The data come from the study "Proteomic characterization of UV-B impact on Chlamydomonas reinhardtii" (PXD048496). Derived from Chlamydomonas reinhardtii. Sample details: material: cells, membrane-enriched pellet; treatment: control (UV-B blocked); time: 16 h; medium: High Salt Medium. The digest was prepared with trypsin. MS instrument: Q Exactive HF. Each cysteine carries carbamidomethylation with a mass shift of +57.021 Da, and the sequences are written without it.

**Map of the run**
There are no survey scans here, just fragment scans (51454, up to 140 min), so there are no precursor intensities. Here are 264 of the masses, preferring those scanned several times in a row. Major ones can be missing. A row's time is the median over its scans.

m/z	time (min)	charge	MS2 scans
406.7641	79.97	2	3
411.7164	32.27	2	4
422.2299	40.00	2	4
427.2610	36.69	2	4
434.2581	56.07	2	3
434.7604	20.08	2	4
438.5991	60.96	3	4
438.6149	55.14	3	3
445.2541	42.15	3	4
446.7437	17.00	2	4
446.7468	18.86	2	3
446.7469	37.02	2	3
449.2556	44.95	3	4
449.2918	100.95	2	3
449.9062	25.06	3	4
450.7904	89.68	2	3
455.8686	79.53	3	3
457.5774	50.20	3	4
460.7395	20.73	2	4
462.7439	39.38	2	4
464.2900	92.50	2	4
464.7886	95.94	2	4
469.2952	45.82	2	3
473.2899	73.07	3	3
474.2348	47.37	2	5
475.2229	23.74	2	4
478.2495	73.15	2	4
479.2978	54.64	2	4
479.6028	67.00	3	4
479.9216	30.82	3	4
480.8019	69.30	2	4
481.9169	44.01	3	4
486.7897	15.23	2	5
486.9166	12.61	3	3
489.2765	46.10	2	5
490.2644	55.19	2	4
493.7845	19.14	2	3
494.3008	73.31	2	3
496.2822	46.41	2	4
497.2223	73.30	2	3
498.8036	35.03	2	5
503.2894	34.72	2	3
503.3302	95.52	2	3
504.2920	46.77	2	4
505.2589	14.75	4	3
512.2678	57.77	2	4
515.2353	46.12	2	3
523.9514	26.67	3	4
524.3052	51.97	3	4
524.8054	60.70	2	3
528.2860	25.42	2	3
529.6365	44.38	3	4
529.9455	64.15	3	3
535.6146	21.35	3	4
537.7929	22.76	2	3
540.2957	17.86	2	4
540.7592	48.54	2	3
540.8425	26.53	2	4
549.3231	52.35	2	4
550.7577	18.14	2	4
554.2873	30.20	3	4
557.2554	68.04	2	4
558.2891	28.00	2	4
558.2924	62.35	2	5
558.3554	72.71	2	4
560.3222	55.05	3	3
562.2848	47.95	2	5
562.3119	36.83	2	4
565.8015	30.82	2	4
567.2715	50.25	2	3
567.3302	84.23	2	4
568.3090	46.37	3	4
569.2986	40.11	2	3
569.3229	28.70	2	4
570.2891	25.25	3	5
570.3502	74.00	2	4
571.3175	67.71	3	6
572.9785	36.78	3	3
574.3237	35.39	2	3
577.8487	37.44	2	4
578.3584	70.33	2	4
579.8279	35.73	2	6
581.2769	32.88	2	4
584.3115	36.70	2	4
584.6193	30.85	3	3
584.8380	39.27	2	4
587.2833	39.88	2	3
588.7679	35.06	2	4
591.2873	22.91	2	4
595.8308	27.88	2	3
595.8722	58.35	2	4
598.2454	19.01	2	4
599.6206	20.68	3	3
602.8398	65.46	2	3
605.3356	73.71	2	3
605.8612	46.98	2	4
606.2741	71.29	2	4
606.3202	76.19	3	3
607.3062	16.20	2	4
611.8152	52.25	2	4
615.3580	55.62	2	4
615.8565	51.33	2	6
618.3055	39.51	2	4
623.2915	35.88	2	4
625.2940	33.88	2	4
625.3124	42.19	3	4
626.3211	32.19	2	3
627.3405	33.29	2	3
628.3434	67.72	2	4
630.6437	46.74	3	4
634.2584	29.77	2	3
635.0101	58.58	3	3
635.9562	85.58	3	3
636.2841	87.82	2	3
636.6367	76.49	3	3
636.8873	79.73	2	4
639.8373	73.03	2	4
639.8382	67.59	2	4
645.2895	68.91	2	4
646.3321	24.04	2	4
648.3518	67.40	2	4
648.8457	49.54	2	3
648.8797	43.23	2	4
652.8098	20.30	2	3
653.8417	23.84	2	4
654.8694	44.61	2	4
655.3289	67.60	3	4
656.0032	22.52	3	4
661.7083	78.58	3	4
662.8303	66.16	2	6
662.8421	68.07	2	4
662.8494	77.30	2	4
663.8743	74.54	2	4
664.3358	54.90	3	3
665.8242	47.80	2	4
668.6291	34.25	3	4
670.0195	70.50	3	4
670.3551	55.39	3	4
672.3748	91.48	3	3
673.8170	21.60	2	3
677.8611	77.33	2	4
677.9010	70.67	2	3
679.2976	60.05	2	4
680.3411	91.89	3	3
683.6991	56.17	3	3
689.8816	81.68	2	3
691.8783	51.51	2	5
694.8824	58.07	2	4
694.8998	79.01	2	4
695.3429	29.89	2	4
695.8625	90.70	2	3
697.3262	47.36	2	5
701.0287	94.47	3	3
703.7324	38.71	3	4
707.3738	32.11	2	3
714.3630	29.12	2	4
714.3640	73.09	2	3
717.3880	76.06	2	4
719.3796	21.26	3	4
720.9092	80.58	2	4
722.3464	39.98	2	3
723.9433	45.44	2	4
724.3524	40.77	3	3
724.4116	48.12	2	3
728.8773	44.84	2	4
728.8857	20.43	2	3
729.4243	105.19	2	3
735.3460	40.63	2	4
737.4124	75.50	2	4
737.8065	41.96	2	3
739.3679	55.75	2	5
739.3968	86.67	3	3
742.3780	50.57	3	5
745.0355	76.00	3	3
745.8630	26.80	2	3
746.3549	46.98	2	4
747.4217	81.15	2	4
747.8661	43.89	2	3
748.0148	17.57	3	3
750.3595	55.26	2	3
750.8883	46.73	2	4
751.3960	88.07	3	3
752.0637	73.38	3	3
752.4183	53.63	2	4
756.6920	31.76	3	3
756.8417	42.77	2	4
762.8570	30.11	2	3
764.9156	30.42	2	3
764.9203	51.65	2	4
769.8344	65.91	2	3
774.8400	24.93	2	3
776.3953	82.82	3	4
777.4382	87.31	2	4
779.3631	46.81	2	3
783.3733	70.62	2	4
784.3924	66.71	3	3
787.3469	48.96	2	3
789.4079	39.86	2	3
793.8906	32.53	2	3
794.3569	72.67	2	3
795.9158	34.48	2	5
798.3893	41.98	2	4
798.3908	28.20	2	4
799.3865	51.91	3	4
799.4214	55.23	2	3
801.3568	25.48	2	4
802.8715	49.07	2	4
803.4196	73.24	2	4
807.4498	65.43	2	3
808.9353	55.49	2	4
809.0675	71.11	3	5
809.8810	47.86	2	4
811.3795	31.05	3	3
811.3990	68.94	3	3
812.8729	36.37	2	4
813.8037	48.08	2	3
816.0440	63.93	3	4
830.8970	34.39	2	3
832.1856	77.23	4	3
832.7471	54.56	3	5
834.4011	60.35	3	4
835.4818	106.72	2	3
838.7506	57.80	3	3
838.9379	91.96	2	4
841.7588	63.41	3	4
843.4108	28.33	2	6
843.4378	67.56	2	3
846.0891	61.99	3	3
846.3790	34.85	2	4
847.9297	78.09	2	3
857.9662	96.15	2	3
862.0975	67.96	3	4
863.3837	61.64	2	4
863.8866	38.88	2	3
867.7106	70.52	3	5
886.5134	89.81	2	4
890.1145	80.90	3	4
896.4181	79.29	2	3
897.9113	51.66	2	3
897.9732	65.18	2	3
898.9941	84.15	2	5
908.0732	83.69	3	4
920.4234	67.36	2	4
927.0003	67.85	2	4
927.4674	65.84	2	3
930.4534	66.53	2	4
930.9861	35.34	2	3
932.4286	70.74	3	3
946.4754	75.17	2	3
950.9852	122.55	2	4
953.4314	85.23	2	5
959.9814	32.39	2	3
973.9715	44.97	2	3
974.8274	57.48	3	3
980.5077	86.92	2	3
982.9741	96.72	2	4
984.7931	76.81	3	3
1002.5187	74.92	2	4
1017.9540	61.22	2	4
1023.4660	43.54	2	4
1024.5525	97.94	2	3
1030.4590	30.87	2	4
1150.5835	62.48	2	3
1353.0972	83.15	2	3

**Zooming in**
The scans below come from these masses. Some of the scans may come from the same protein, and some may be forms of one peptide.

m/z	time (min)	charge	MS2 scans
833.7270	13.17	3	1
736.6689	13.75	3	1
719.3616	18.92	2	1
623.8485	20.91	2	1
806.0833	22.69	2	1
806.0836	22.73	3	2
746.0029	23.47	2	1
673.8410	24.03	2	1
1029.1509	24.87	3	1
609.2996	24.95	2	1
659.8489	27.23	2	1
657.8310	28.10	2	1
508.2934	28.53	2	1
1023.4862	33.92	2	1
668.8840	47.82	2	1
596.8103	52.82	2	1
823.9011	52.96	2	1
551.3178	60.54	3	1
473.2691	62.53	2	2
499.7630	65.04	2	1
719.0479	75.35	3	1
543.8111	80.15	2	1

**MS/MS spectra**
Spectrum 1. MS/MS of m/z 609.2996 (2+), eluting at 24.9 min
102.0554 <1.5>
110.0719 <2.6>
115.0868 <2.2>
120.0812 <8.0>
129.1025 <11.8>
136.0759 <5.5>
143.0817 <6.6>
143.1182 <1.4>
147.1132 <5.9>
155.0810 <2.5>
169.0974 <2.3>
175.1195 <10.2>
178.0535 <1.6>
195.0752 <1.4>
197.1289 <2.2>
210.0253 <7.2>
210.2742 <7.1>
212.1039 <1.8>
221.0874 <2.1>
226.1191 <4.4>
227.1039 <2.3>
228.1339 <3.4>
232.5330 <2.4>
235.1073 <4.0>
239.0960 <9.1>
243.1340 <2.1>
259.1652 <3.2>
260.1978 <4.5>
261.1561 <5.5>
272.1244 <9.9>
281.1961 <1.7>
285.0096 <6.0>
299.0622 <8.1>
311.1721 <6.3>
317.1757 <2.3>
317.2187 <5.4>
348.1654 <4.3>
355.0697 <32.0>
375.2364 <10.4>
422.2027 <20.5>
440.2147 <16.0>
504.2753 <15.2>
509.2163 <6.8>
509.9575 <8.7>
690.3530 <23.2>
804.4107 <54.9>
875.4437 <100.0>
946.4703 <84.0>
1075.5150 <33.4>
Explained peaks: 102.0554: imm(E), 115.0868: a2, 143.0817: b2, 175.1195: y1, 272.1244: b3, 375.2364: y3, 504.2753: y4, 690.3530: y5, 804.4107: y6, 875.4437: y7, 946.4703: y8, 1075.5150: y9
Rank 1: AAEAANWESLR
ID confidence: 0.99
Lower-ranked matches: none found
Protein: 38 kDa RNA-binding protein (RB38, Q6EMK7)

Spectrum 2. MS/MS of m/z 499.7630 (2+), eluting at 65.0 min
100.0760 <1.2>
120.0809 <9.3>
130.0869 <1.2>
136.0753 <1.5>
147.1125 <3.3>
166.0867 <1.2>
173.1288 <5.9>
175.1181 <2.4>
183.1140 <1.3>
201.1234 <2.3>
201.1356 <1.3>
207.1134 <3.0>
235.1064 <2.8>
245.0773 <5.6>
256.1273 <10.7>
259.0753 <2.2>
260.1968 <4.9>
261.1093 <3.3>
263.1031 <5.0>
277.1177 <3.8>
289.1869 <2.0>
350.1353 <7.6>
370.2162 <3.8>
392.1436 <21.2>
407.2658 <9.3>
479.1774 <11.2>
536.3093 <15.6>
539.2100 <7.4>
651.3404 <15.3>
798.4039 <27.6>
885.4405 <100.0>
Explained peaks: 120.0809: imm(F), 130.0869: y1-NH3, 147.1125: y1, 173.1288: a2, 183.1140: b2-H2O, 201.1234: b2, 207.1134: internal-SF-CO, 235.1064: internal-SF, 245.0773: internal-DE, 260.1968: y2, 263.1031: internal-FD, 277.1177: internal-EF, 350.1353: internal-SFD, 392.1436: internal-FDE, 407.2658: y3, 479.1774: internal-SFDE, 536.3093: y4, 651.3404: y5, 798.4039: y6, 885.4405: y7
Rank 1: ISFDEFLK
ID confidence: 0.99
Lower-ranked matches: none found
Protein: Uncharacterized protein (CHLRE_12g499350v5, A8JGI1)

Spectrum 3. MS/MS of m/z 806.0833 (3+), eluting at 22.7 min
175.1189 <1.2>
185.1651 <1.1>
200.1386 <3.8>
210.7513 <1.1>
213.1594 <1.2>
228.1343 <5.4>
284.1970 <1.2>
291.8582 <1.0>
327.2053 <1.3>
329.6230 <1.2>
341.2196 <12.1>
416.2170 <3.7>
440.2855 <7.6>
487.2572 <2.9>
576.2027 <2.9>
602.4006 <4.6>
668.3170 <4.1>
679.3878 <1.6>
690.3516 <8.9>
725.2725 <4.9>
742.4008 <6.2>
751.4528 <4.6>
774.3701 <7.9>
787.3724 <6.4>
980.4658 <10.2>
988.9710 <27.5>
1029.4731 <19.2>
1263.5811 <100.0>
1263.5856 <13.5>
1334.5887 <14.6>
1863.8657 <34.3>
Explained peaks: 175.1189: y1, 185.1651: internal-LV-CO, 200.1386: a2, 213.1594: internal-LV, 228.1343: b2, 341.2196: b3, 440.2855: b4, 690.3516: y6, 774.3701: y15++, 787.3724: y7-H2O, 980.4658: y20-NH3++, 988.9710: y20++, 1029.4731: y9, 1263.5811: y11, 1863.8657: y19
Rank 1: NILVLGTASAAAAPHSHDSATQQR
ID confidence: 0.90
Lower-ranked matches: none found
Protein: Fungal lipase-like domain-containing protein (CHLRE_03g155250v5, A0A2K3DVY9)

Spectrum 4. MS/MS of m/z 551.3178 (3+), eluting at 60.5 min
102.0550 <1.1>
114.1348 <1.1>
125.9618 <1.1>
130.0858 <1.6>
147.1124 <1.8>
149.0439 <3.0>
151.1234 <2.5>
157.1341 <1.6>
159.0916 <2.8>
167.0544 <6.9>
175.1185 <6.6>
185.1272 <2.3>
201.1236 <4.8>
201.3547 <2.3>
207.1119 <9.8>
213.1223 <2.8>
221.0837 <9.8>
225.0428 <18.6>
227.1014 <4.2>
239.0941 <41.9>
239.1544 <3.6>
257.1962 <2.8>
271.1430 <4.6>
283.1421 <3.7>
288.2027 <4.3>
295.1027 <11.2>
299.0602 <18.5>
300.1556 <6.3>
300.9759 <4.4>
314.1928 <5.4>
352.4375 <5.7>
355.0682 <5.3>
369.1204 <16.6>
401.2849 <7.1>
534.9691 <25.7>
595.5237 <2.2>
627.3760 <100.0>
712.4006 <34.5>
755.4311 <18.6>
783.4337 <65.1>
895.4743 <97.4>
Explained peaks: 102.0550: imm(E), 175.1185: y1, 288.2027: y2, 300.1556: internal-DAL, 314.1928: y5++, 401.2849: y3, 627.3760: y5, 712.4006: b6, 783.4337: b7
Rank 1: LLDRVDALEPELLR
ID confidence: 0.90
Lower-ranked matches: none found
Protein: Uncharacterized protein (CHLRE_12g499350v5, A8JGI1)

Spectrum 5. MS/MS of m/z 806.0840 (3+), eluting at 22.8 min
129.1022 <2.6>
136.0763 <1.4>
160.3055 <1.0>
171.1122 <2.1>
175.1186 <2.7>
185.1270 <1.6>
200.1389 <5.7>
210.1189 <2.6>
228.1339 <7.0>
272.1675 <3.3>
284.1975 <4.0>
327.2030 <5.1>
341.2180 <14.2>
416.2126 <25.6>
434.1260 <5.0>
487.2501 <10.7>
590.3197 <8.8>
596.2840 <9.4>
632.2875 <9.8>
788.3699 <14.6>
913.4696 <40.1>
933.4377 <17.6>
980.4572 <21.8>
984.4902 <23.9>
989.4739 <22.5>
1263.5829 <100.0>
The same precursor as scan 3 and at about the same time. Shared peaks include that scan's b2, b3, y1 and y11.
Explained peaks: 171.1122: internal-LG, 175.1186: y1, 200.1389: a2, 228.1339: b2, 341.2180: b3, 632.2875: y11++, 980.4572: y20-NH3++, 984.4902: b21-H2O++, 1263.5829: y11
Rank 1: NILVLGTASAAAAPHSHDSATQQR
ID confidence: 0.60
Lower-ranked matches: none found
Protein: Fungal lipase-like domain-containing protein (CHLRE_03g155250v5, A0A2K3DVY9), if the peptide is right

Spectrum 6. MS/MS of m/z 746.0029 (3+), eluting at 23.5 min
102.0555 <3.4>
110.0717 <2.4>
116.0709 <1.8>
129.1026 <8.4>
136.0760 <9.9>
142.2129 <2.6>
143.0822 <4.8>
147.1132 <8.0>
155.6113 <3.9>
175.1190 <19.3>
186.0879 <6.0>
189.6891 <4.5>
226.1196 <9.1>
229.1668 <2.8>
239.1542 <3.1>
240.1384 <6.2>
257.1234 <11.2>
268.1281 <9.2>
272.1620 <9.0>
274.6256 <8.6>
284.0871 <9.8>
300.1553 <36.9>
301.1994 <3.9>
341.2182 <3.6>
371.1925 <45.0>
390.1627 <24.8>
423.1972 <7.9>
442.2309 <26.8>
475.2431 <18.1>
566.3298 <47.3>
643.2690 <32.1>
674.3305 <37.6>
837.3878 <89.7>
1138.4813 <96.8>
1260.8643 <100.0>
Explained peaks: 102.0555: imm(E), 136.0760: imm(Y), 143.0822: internal-AA, 175.1190: y1, 186.0879: internal-AN, 257.1234: internal-AAN, 272.1620: a3, 300.1553: b3, 371.1925: b4, 442.2309: b5, 674.3305: y6, 837.3878: y7, 1138.4813: y10
Rank 1: (+27.99)-SALAAANSAQGQGDEYDQAANR
ID confidence: 0.40
Lower-ranked matches: none found
Protein: ATP synthase F1 complex delta/epsilon subunit N-terminal domain-containing protein (CHLRE_11g467707v5, A8J9X1), if the peptide is right

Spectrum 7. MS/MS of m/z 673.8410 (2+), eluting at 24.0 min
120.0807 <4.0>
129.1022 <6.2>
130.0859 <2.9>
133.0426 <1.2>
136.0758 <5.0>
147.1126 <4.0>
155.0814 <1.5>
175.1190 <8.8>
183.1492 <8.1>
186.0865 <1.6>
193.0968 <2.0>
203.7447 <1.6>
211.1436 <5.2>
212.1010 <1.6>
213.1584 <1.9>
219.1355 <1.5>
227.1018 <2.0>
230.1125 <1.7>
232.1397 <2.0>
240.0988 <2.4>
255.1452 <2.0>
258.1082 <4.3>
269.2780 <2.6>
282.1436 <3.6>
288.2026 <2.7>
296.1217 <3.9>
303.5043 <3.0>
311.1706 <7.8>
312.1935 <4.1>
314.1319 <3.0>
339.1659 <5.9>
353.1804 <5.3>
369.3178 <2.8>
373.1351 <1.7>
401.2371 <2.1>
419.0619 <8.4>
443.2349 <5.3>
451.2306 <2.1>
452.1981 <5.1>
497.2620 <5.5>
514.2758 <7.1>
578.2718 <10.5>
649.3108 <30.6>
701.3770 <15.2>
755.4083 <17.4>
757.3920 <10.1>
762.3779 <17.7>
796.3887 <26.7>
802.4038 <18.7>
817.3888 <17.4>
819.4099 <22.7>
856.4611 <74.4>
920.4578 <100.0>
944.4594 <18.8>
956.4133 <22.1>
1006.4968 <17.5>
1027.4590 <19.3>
Explained peaks: 175.1190: y1, 296.1217: b3-H2O, 314.1319: b3, 443.2349: y4-CH4SO, 578.2718: y5, 649.3108: y6, 755.4083: y8-CH4SO, 762.3779: y7, 819.4099: y8, 856.4611: y9-CH4SO, 920.4578: y9
Rank 1: DTPITGLAAAM(+15.99)NR
ID confidence: 0.99
Lower-ranked matches: none found
Protein: Uncharacterized protein (CHLRE_17g712300v5, A0A2K3CPR2)

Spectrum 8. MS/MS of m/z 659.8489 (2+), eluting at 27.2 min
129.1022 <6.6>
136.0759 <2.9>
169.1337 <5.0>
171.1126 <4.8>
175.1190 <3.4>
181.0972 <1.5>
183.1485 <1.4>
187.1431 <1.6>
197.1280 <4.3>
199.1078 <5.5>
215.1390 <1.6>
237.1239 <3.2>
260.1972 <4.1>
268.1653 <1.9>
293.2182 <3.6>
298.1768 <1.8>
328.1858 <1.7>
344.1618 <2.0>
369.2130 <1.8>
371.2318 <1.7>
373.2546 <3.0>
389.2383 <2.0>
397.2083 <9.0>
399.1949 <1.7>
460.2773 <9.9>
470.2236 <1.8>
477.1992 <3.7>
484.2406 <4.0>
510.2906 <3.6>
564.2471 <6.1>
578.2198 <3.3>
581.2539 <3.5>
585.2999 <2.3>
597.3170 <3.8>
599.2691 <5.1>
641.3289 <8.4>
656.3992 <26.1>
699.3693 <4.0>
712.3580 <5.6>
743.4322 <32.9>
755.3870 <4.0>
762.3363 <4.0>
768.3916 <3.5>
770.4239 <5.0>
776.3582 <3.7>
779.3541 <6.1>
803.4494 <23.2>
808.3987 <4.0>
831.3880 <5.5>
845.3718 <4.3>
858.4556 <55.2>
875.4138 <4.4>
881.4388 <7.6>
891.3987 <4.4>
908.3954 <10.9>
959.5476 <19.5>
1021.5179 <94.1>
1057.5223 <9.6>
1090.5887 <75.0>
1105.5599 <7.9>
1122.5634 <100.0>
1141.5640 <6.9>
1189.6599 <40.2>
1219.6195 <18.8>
Explained peaks: 129.1022: y1-H2O, 136.0759: imm(Y), 169.1337: a2, 171.1126: internal-VA, 181.0972: internal-PT-H2O, 197.1280: b2, 199.1078: internal-PT, 260.1972: y2, 268.1653: internal-PVA, 298.1768: b3, 371.2318: y3-H2O, 389.2383: y3, 397.2083: internal-PVAE, 460.2773: y4, 477.1992: internal-PTYD, 510.2906: internal-PVAEI, 656.3992: y6, 743.4322: y7, 858.4556: y8, 1021.5179: y9, 1122.5634: y10, 1219.6195: y11
Rank 1: VPTYDSPVAEIK
ID confidence: 0.99
Lower-ranked matches: none found
Protein: Plant heme peroxidase family profile domain-containing protein (CHLRE_05g233900v5, A8JG56)

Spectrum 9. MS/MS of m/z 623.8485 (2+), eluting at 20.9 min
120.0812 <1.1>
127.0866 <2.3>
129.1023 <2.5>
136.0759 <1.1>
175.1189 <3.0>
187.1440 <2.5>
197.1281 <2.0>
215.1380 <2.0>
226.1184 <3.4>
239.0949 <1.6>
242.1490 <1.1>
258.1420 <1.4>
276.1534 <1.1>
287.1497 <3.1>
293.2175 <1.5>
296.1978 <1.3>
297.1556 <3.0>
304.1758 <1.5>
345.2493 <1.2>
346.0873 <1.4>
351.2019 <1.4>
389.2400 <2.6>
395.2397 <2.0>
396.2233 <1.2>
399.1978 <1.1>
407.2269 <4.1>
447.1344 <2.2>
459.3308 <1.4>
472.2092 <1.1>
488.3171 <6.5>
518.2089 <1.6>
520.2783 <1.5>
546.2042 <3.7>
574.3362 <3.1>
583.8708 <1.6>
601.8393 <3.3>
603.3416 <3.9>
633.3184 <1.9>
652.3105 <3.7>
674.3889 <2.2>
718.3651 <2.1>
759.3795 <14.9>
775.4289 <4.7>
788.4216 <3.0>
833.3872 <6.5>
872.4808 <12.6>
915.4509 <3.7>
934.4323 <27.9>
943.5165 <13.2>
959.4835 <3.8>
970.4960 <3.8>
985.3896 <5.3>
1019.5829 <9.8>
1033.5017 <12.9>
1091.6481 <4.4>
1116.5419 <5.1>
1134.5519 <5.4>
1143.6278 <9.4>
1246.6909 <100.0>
Explained peaks: 120.0812: imm(F), 175.1189: y1, 287.1497: b2-NH3, 304.1758: b2, 488.3171: y4, 603.3416: y5, 674.3889: y6, 759.3795: b7, 775.4289: y7, 872.4808: y8, 943.5165: y9, 959.4835: b9, 1246.6909: precursor
Rank 1: FRAPTADVTLR
ID confidence: 0.99
Lower-ranked matches: none found
Protein: Uncharacterized protein (CHLRE_17g712300v5, A0A2K3CPR2)

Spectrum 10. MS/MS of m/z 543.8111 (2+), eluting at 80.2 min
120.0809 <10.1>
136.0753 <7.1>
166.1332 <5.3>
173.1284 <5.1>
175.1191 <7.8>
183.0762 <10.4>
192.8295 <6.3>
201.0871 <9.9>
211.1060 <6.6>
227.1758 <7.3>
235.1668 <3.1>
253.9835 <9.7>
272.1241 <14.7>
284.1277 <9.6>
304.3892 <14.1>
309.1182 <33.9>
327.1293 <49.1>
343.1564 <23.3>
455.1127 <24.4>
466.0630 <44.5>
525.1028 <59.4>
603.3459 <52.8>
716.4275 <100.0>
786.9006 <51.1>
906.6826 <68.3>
Explained peaks: 175.1191: y1, 183.0762: b2-H2O, 201.0871: b2, 272.1241: b3, 603.3459: y5, 716.4275: y6
Rank 1: (+42.01)-SAAVLSLVER
ID confidence: 0.99
Lower-ranked matches: none found
Protein: MMS19 nucleotide excision repair protein (CHLRE_13g605050v5, A0A2K3D1E4)

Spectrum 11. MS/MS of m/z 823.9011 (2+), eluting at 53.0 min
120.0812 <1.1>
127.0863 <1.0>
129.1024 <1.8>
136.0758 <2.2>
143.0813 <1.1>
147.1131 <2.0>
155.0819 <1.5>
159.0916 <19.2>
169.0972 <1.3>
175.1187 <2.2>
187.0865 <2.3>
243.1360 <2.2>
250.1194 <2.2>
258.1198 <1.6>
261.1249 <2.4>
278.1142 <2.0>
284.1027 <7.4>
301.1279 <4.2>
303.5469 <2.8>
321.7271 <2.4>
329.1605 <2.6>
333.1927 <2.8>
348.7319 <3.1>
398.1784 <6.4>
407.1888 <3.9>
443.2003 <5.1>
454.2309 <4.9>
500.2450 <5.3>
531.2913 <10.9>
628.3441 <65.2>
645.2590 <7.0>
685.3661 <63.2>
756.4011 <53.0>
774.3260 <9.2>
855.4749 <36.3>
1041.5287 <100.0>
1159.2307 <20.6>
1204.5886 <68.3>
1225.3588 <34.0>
Explained peaks: 127.0863: internal-GP-CO, 129.1024: y1-H2O, 136.0758: imm(Y), 143.0813: b2, 147.1131: y1, 155.0819: internal-GP, 159.0916: imm(W), 250.1194: internal-NY-CO, 278.1142: internal-NY, 301.1279: internal-WN, 329.1605: b3, 333.1927: y2, 443.2003: b4, 531.2913: y4, 628.3441: y5, 685.3661: y6, 756.4011: y7, 774.3260: b7-H2O, 855.4749: y8, 1041.5287: y10, 1204.5886: y11
Rank 1: AAWNYGEVAGPPTWK
ID confidence: 0.99
Lower-ranked matches: none found
Protein: Carbonic anhydrase (CAH3, Q39588)

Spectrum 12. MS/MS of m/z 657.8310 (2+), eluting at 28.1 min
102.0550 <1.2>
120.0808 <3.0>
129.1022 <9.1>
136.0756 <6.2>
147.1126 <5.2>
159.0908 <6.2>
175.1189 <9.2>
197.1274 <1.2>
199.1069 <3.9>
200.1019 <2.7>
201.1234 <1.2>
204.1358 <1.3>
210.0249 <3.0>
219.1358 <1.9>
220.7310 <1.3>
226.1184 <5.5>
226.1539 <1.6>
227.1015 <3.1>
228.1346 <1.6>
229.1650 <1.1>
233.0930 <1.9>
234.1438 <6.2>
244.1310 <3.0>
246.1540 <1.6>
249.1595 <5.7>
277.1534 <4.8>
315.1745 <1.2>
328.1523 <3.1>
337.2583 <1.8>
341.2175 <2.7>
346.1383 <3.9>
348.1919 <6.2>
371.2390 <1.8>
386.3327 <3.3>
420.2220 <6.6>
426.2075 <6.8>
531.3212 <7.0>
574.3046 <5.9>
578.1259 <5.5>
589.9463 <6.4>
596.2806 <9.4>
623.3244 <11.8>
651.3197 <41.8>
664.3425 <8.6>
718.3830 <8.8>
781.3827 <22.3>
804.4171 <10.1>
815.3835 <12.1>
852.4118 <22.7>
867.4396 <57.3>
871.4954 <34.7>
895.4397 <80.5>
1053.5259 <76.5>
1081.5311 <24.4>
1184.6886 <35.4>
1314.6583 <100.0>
Explained peaks: 120.0808: imm(F), 129.1022: y1-H2O, 147.1126: y1, 159.0908: imm(W), 234.1438: y2, 315.1745: internal-SAR, 420.2220: y3, 426.2075: b4, 623.3244: a6, 651.3197: b6, 664.3425: y5, 867.4396: a8, 895.4397: b8, 1314.6583: precursor
Rank 1: (-17.03)-QSARPQPFWSK
ID confidence: 0.99
Lower-ranked matches: none found
Protein: Uncharacterized protein (CHLRE_12g499350v5, A8JGI1)

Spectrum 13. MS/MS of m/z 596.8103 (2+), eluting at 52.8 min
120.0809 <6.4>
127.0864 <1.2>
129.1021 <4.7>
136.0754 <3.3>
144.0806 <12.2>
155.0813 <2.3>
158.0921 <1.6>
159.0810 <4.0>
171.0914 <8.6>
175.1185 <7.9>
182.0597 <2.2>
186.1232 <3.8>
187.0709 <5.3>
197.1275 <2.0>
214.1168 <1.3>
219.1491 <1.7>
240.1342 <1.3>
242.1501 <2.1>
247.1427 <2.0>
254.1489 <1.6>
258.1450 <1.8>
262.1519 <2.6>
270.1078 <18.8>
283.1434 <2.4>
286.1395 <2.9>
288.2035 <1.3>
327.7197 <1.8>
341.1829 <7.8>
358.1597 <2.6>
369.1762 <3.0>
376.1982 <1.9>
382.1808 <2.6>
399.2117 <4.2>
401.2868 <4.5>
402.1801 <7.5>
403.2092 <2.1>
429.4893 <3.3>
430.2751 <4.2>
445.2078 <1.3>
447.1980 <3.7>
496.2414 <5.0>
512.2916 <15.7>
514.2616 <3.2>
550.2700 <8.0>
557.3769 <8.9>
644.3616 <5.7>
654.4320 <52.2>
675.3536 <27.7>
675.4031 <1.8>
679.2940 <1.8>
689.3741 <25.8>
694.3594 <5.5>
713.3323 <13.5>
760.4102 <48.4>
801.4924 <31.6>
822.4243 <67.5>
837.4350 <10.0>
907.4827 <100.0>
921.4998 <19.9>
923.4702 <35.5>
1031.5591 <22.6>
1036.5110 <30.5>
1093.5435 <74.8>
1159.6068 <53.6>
Explained peaks: 120.0809: imm(F), 158.0921: y1-NH3, 175.1185: y1, 187.0709: b2, 258.1450: a3, 286.1395: b3, 402.1801: internal-AMQA, 430.2751: y4, 689.3741: y6, 760.4102: y7, 907.4827: y8
Rank 1: DAVFAMQALAR
ID confidence: 0.98
Lower-ranked matches: none found
Protein: Uncharacterized protein (CHLRE_17g712300v5, A0A2K3CPR2)

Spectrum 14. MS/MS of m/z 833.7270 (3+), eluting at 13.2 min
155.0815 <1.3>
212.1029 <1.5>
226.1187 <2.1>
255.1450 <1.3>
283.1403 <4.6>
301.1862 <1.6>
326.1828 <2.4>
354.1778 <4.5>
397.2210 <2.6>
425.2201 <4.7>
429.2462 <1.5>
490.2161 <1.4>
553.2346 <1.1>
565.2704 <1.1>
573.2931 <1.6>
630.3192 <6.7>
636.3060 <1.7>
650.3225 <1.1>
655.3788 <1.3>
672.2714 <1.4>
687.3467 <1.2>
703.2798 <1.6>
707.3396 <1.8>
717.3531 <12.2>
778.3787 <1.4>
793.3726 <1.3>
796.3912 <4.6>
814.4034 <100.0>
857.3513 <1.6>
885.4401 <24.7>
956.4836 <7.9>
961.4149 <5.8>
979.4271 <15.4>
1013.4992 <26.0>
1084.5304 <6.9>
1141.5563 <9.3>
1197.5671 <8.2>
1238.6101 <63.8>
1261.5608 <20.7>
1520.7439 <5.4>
Explained peaks: 155.0815: internal-PG, 212.1029: internal-PGG, 226.1187: internal-GAP, 283.1403: internal-PGGA, 301.1862: y3, 354.1778: internal-PGAGA, 429.2462: y5, 573.2931: y7, 630.3192: y8, 717.3531: y9, 796.3912: y10-H2O, 814.4034: y10, 885.4401: y11, 956.4836: y12, 961.4149: b11-H2O, 979.4271: b11, 1013.4992: y13, 1084.5304: y14, 1141.5563: y15, 1197.5671: b15-CH4SO, 1238.6101: y16, 1261.5608: b15, 1520.7439: y20
Rank 1: LYQGGAGAGGM(+15.99)PGGAPGAGAAPSGGSGAGPK
ID confidence: 0.90
Lower-ranked matches: none found
Protein: a variant or close relative of Heat shock 70 kDa protein (HSP70, P25840)

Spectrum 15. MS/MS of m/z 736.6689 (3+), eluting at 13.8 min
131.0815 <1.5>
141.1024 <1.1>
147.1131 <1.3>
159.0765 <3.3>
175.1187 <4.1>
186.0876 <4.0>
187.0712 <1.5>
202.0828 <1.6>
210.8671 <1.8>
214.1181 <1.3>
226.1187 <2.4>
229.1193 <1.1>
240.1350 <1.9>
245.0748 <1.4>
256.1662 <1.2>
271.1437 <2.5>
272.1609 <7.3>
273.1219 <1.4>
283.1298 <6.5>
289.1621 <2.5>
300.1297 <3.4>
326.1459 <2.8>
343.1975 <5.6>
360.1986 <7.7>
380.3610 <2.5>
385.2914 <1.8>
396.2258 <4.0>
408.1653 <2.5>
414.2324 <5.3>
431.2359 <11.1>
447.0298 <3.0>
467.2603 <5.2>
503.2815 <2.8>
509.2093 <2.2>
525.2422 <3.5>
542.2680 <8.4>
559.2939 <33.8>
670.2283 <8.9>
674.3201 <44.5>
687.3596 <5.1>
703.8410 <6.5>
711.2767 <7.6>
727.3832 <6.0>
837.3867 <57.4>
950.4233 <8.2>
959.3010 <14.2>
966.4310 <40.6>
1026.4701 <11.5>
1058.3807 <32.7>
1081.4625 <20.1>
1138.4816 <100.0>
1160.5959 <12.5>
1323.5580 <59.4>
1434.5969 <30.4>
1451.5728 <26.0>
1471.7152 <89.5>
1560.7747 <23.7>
Explained peaks: 131.0815: a2, 159.0765: b2, 175.1187: y1, 186.0876: internal-AN, 202.0828: internal-NS, 214.1181: internal-AAA, 245.0748: internal-DE, 256.1662: internal-ALA, 272.1609: b3, 273.1219: internal-ANS, 289.1621: y2, 343.1975: b4, 360.1986: y3, 396.2258: b5-H2O, 414.2324: b5, 431.2359: y4, 467.2603: b6-H2O, 542.2680: y5-NH3, 559.2939: y5, 674.3201: y6, 837.3867: y7, 966.4310: y8, 1081.4625: y9, 1138.4816: y10, 1323.5580: y12, 1434.5969: y13-NH3
Rank 1: SALAAANSAQGQGDEYDQAANR
ID confidence: 0.99
Lower-ranked matches: none found
Protein: ATP synthase F1 complex delta/epsilon subunit N-terminal domain-containing protein (CHLRE_11g467707v5, A8J9X1)

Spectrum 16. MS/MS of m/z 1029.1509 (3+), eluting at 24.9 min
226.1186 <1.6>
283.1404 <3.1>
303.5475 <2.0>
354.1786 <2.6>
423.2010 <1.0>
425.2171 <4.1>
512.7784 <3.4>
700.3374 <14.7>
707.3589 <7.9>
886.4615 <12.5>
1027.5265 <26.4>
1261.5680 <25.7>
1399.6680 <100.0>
Explained peaks: 226.1186: internal-GAP, 283.1404: internal-PGGA, 354.1786: internal-PGAGA, 425.2171: internal-PGAGAA, 700.3374: y15++, 886.4615: y8, 1261.5680: b15, 1399.6680: y15
Rank 1: LYQGGAGAGGM(+15.99)PGGAPGAGAAPSGGSGAGPKIEEVD as its M+1 isotope
ID confidence: 0.55
Lower-ranked matches: none found
Protein: a variant or close relative of Heat shock 70 kDa protein (HSP70, P25840), if the peptide is right

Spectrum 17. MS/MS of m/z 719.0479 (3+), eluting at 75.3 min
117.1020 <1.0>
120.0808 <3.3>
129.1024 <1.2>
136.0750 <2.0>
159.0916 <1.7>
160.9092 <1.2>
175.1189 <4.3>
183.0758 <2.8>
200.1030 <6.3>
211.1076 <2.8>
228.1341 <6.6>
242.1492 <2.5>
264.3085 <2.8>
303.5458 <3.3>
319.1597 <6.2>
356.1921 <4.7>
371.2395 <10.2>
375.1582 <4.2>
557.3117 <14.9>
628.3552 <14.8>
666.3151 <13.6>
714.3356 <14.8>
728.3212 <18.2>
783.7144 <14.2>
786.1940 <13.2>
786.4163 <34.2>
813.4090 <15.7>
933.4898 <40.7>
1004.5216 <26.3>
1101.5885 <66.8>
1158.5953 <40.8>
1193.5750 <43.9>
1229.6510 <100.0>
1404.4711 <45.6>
Explained peaks: 120.0808: imm(F), 159.0916: imm(W), 175.1189: y1, 183.0758: b2-NH3, 200.1030: b2, 242.1492: internal-QI, 371.2395: y3, 557.3117: y4, 628.3552: y5, 714.3356: b8, 786.4163: y7, 813.4090: b9, 933.4898: y8, 1004.5216: y9, 1101.5885: y10, 1158.5953: y11, 1229.6510: y12
Rank 1: AQIASGGEVIAGPAFSAAWPVR
ID confidence: 0.99
Lower-ranked matches: none found
Protein: Plant heme peroxidase family profile domain-containing protein (CHLRE_05g233900v5, A8JG56)

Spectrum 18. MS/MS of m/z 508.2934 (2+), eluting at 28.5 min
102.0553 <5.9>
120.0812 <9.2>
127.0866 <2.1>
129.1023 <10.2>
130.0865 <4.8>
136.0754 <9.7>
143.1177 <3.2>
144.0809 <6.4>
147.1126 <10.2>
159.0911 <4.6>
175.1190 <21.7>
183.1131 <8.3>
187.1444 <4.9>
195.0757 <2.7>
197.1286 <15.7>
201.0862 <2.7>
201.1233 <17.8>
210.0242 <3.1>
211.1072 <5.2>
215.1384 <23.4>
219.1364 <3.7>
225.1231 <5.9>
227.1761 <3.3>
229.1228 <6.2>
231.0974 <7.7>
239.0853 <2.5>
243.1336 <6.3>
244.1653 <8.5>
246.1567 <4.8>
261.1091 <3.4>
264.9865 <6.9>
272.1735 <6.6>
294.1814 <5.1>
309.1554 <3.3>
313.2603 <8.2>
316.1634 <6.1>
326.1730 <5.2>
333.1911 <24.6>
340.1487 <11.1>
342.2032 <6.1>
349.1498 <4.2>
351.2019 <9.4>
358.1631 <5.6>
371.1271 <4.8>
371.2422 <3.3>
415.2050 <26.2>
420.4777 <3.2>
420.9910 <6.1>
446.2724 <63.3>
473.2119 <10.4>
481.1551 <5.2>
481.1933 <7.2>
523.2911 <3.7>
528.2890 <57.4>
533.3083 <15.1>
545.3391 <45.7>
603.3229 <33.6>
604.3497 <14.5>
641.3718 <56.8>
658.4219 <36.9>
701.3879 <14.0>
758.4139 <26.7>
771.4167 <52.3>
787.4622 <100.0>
Explained peaks: 102.0553: a1, 175.1190: y1, 201.1233: a2, 211.1072: b2-H2O, 229.1228: b2, 316.1634: y3-NH3, 333.1911: y3, 340.1487: b3-H2O, 342.2032: internal-VEL, 358.1631: b3, 446.2724: y4, 545.3391: y5, 658.4219: y6, 787.4622: y7
Rank 1: EVELVLASR
ID confidence: 0.99
Lower-ranked matches: none found
Protein: Uncharacterized protein (CHLRE_17g712300v5, A0A2K3CPR2)

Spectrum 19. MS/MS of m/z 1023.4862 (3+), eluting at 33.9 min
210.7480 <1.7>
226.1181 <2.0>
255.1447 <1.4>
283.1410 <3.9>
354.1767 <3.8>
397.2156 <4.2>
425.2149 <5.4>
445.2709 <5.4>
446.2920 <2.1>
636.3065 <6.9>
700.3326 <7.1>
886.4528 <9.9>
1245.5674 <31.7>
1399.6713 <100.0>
Explained peaks: 226.1181: internal-GAP, 283.1410: internal-PGGA, 354.1767: internal-PGAGA, 425.2149: internal-PGAGAA, 700.3326: y15++, 886.4528: y8, 1245.5674: b15, 1399.6713: y15
Rank 1: LYQGGAGAGGMPGGAPGAGAAPSGGSGAGPKIEEVD
ID confidence: 0.60
Lower-ranked matches: none found
Protein: a variant or close relative of Heat shock 70 kDa protein (HSP70, P25840), if the peptide is right

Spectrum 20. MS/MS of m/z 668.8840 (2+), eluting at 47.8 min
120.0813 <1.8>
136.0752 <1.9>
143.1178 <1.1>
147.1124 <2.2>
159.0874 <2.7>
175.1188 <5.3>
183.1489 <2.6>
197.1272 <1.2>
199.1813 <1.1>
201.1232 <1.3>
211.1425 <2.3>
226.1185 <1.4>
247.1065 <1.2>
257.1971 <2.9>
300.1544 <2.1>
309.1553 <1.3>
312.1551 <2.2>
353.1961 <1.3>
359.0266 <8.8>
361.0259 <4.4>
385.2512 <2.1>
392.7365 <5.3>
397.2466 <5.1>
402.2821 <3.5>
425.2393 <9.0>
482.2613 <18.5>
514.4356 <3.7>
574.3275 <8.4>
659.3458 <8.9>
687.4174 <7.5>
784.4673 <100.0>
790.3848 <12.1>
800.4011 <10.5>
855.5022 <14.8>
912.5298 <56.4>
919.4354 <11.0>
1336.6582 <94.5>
Explained peaks: 175.1188: y1, 183.1489: internal-PL-CO, 201.1232: internal-SL, 211.1425: internal-PL, 226.1185: internal-GAP, 312.1551: b3, 385.2512: y3-NH3, 392.7365: y7++, 397.2466: a4, 402.2821: y3, 425.2393: b4, 482.2613: b5, 574.3275: y5, 687.4174: y6, 784.4673: y7, 855.5022: y8, 912.5298: y9
Rank 1: (-17.03)-QSLLGAPLGDVKR
ID confidence: 0.99
Lower-ranked matches: none found
Protein: Uncharacterized protein (CHLRE_17g712300v5, A0A2K3CPR2)

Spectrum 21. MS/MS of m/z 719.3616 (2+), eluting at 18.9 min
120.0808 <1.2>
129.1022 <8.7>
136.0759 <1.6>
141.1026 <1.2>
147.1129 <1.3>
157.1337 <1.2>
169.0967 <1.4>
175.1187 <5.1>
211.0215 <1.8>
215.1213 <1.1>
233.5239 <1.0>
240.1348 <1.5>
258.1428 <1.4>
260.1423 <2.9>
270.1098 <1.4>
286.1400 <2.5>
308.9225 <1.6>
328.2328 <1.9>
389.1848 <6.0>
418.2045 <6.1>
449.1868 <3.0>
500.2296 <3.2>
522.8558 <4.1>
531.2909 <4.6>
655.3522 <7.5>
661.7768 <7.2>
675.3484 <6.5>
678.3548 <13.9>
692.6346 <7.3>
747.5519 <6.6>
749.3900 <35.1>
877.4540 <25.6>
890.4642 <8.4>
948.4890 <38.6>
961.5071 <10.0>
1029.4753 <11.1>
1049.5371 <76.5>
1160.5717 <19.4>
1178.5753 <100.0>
Explained peaks: 120.0808: imm(F), 175.1187: y1, 240.1348: internal-KE-H2O, 258.1428: internal-KE, 260.1423: b2, 389.1848: b3, 418.2045: y4, 531.2909: y5, 678.3548: y6, 749.3900: y7, 877.4540: y8, 948.4890: y9, 1049.5371: y10, 1160.5717: y11-H2O, 1178.5753: y11
Rank 1: MKETAQAFLGADR
ID confidence: 0.99
Lower-ranked matches: none found
Protein: a variant or close relative of Heat shock 70 kDa protein (HSP70, P25840)

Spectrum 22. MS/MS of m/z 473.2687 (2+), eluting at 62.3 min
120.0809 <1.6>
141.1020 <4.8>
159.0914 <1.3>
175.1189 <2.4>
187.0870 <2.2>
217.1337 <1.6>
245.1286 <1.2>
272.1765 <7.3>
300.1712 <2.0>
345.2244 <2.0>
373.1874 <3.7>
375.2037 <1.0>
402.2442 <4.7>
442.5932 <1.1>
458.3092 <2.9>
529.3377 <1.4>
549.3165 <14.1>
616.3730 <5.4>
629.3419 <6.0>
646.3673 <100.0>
Explained peaks: 120.0809: imm(F), 159.0914: imm(W), 175.1189: y1, 217.1337: internal-PF-CO, 245.1286: internal-PF, 272.1765: a2, 300.1712: b2, 373.1874: internal-PFQ, 375.2037: internal-FQV, 402.2442: y3, 549.3165: y4, 629.3419: y5-NH3, 646.3673: y5
Rank 1: LWPFQVR
ID confidence: 0.99
Lower-ranked matches: none found
Protein: Heat shock 70 kDa protein (HSP70, P25840)

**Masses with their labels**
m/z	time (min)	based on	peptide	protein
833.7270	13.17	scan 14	LYQGGAGAGGM(+15.99)PGGAPGAGAAPSGGSGAGPK	a variant or close relative of HSP70
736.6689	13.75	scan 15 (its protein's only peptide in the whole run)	SALAAANSAQGQGDEYDQAANR	ATP synthase F1 complex delta/epsilon subunit N-terminal domain-containing protein (A8J9X1) (rests on one peptide)
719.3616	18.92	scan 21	MKETAQAFLGADR	a variant or close relative of HSP70
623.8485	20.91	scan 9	FRAPTADVTLR	Uncharacterized protein (A0A2K3CPR2)
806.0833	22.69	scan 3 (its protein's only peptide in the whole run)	NILVLGTASAAAAPHSHDSATQQR	Fungal lipase-like domain-containing protein (A0A2K3DVY9) (rests on one peptide)
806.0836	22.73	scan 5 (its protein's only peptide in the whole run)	NILVLGTASAAAAPHSHDSATQQR (uncertain)	Fungal lipase-like domain-containing protein (A0A2K3DVY9), if the peptide is right (rests on one peptide)
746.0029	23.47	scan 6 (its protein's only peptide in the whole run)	(+27.99)-SALAAANSAQGQGDEYDQAANR (only a guess)	ATP synthase F1 complex delta/epsilon subunit N-terminal domain-containing protein (A8J9X1), if the peptide is right (rests on one peptide)
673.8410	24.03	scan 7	DTPITGLAAAM(+15.99)NR	Uncharacterized protein (A0A2K3CPR2)
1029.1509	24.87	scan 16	LYQGGAGAGGM(+15.99)PGGAPGAGAAPSGGSGAGPKIEEVD as its M+1 isotope (uncertain)	a variant or close relative of HSP70, if the peptide is right
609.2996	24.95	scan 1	AAEAANWESLR	RB38
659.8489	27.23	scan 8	VPTYDSPVAEIK	Plant heme peroxidase family profile domain-containing protein (A8JG56)
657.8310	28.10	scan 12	(-17.03)-QSARPQPFWSK	Uncharacterized protein (A8JGI1)
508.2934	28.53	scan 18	EVELVLASR	Uncharacterized protein (A0A2K3CPR2)
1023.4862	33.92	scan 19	LYQGGAGAGGMPGGAPGAGAAPSGGSGAGPKIEEVD (uncertain)	a variant or close relative of HSP70, if the peptide is right
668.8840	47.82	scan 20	(-17.03)-QSLLGAPLGDVKR	Uncharacterized protein (A0A2K3CPR2)
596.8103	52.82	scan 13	DAVFAMQALAR	Uncharacterized protein (A0A2K3CPR2)
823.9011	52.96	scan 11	AAWNYGEVAGPPTWK	CAH3
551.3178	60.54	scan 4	LLDRVDALEPELLR	Uncharacterized protein (A8JGI1)
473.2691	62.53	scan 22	LWPFQVR	HSP70
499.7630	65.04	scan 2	ISFDEFLK	Uncharacterized protein (A8JGI1)
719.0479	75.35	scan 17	AQIASGGEVIAGPAFSAAWPVR	Plant heme peroxidase family profile domain-containing protein (A8JG56)
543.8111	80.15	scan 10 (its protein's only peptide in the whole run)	(+42.01)-SAAVLSLVER	MMS19 nucleotide excision repair protein (A0A2K3D1E4) (rests on one peptide)

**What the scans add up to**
- Scans 2, 4 and 12: 3 peptides of Uncharacterized protein (CHLRE_12g499350v5, A8JGI1). These scans cover residues 157-167, 321-334 and 337-344 of its 451 residues.
- Scans 7, 9, 13, 18 and 20: 5 peptides of Uncharacterized protein (CHLRE_17g712300v5, A0A2K3CPR2). These scans cover residues 212-222, 373-392 and 465-490 of its 995 residues.
- Scans 8 and 17: 2 peptides of Plant heme peroxidase family profile domain-containing protein (CHLRE_05g233900v5, A8JG56). These scans cover residues 195-216 and 230-241 of its 347 residues.
- Scans 14, 21 and 22: 3 peptides of Heat shock 70 kDa protein (HSP70, P25840) or of its close relatives. Scans 16 and 19 may belong here too.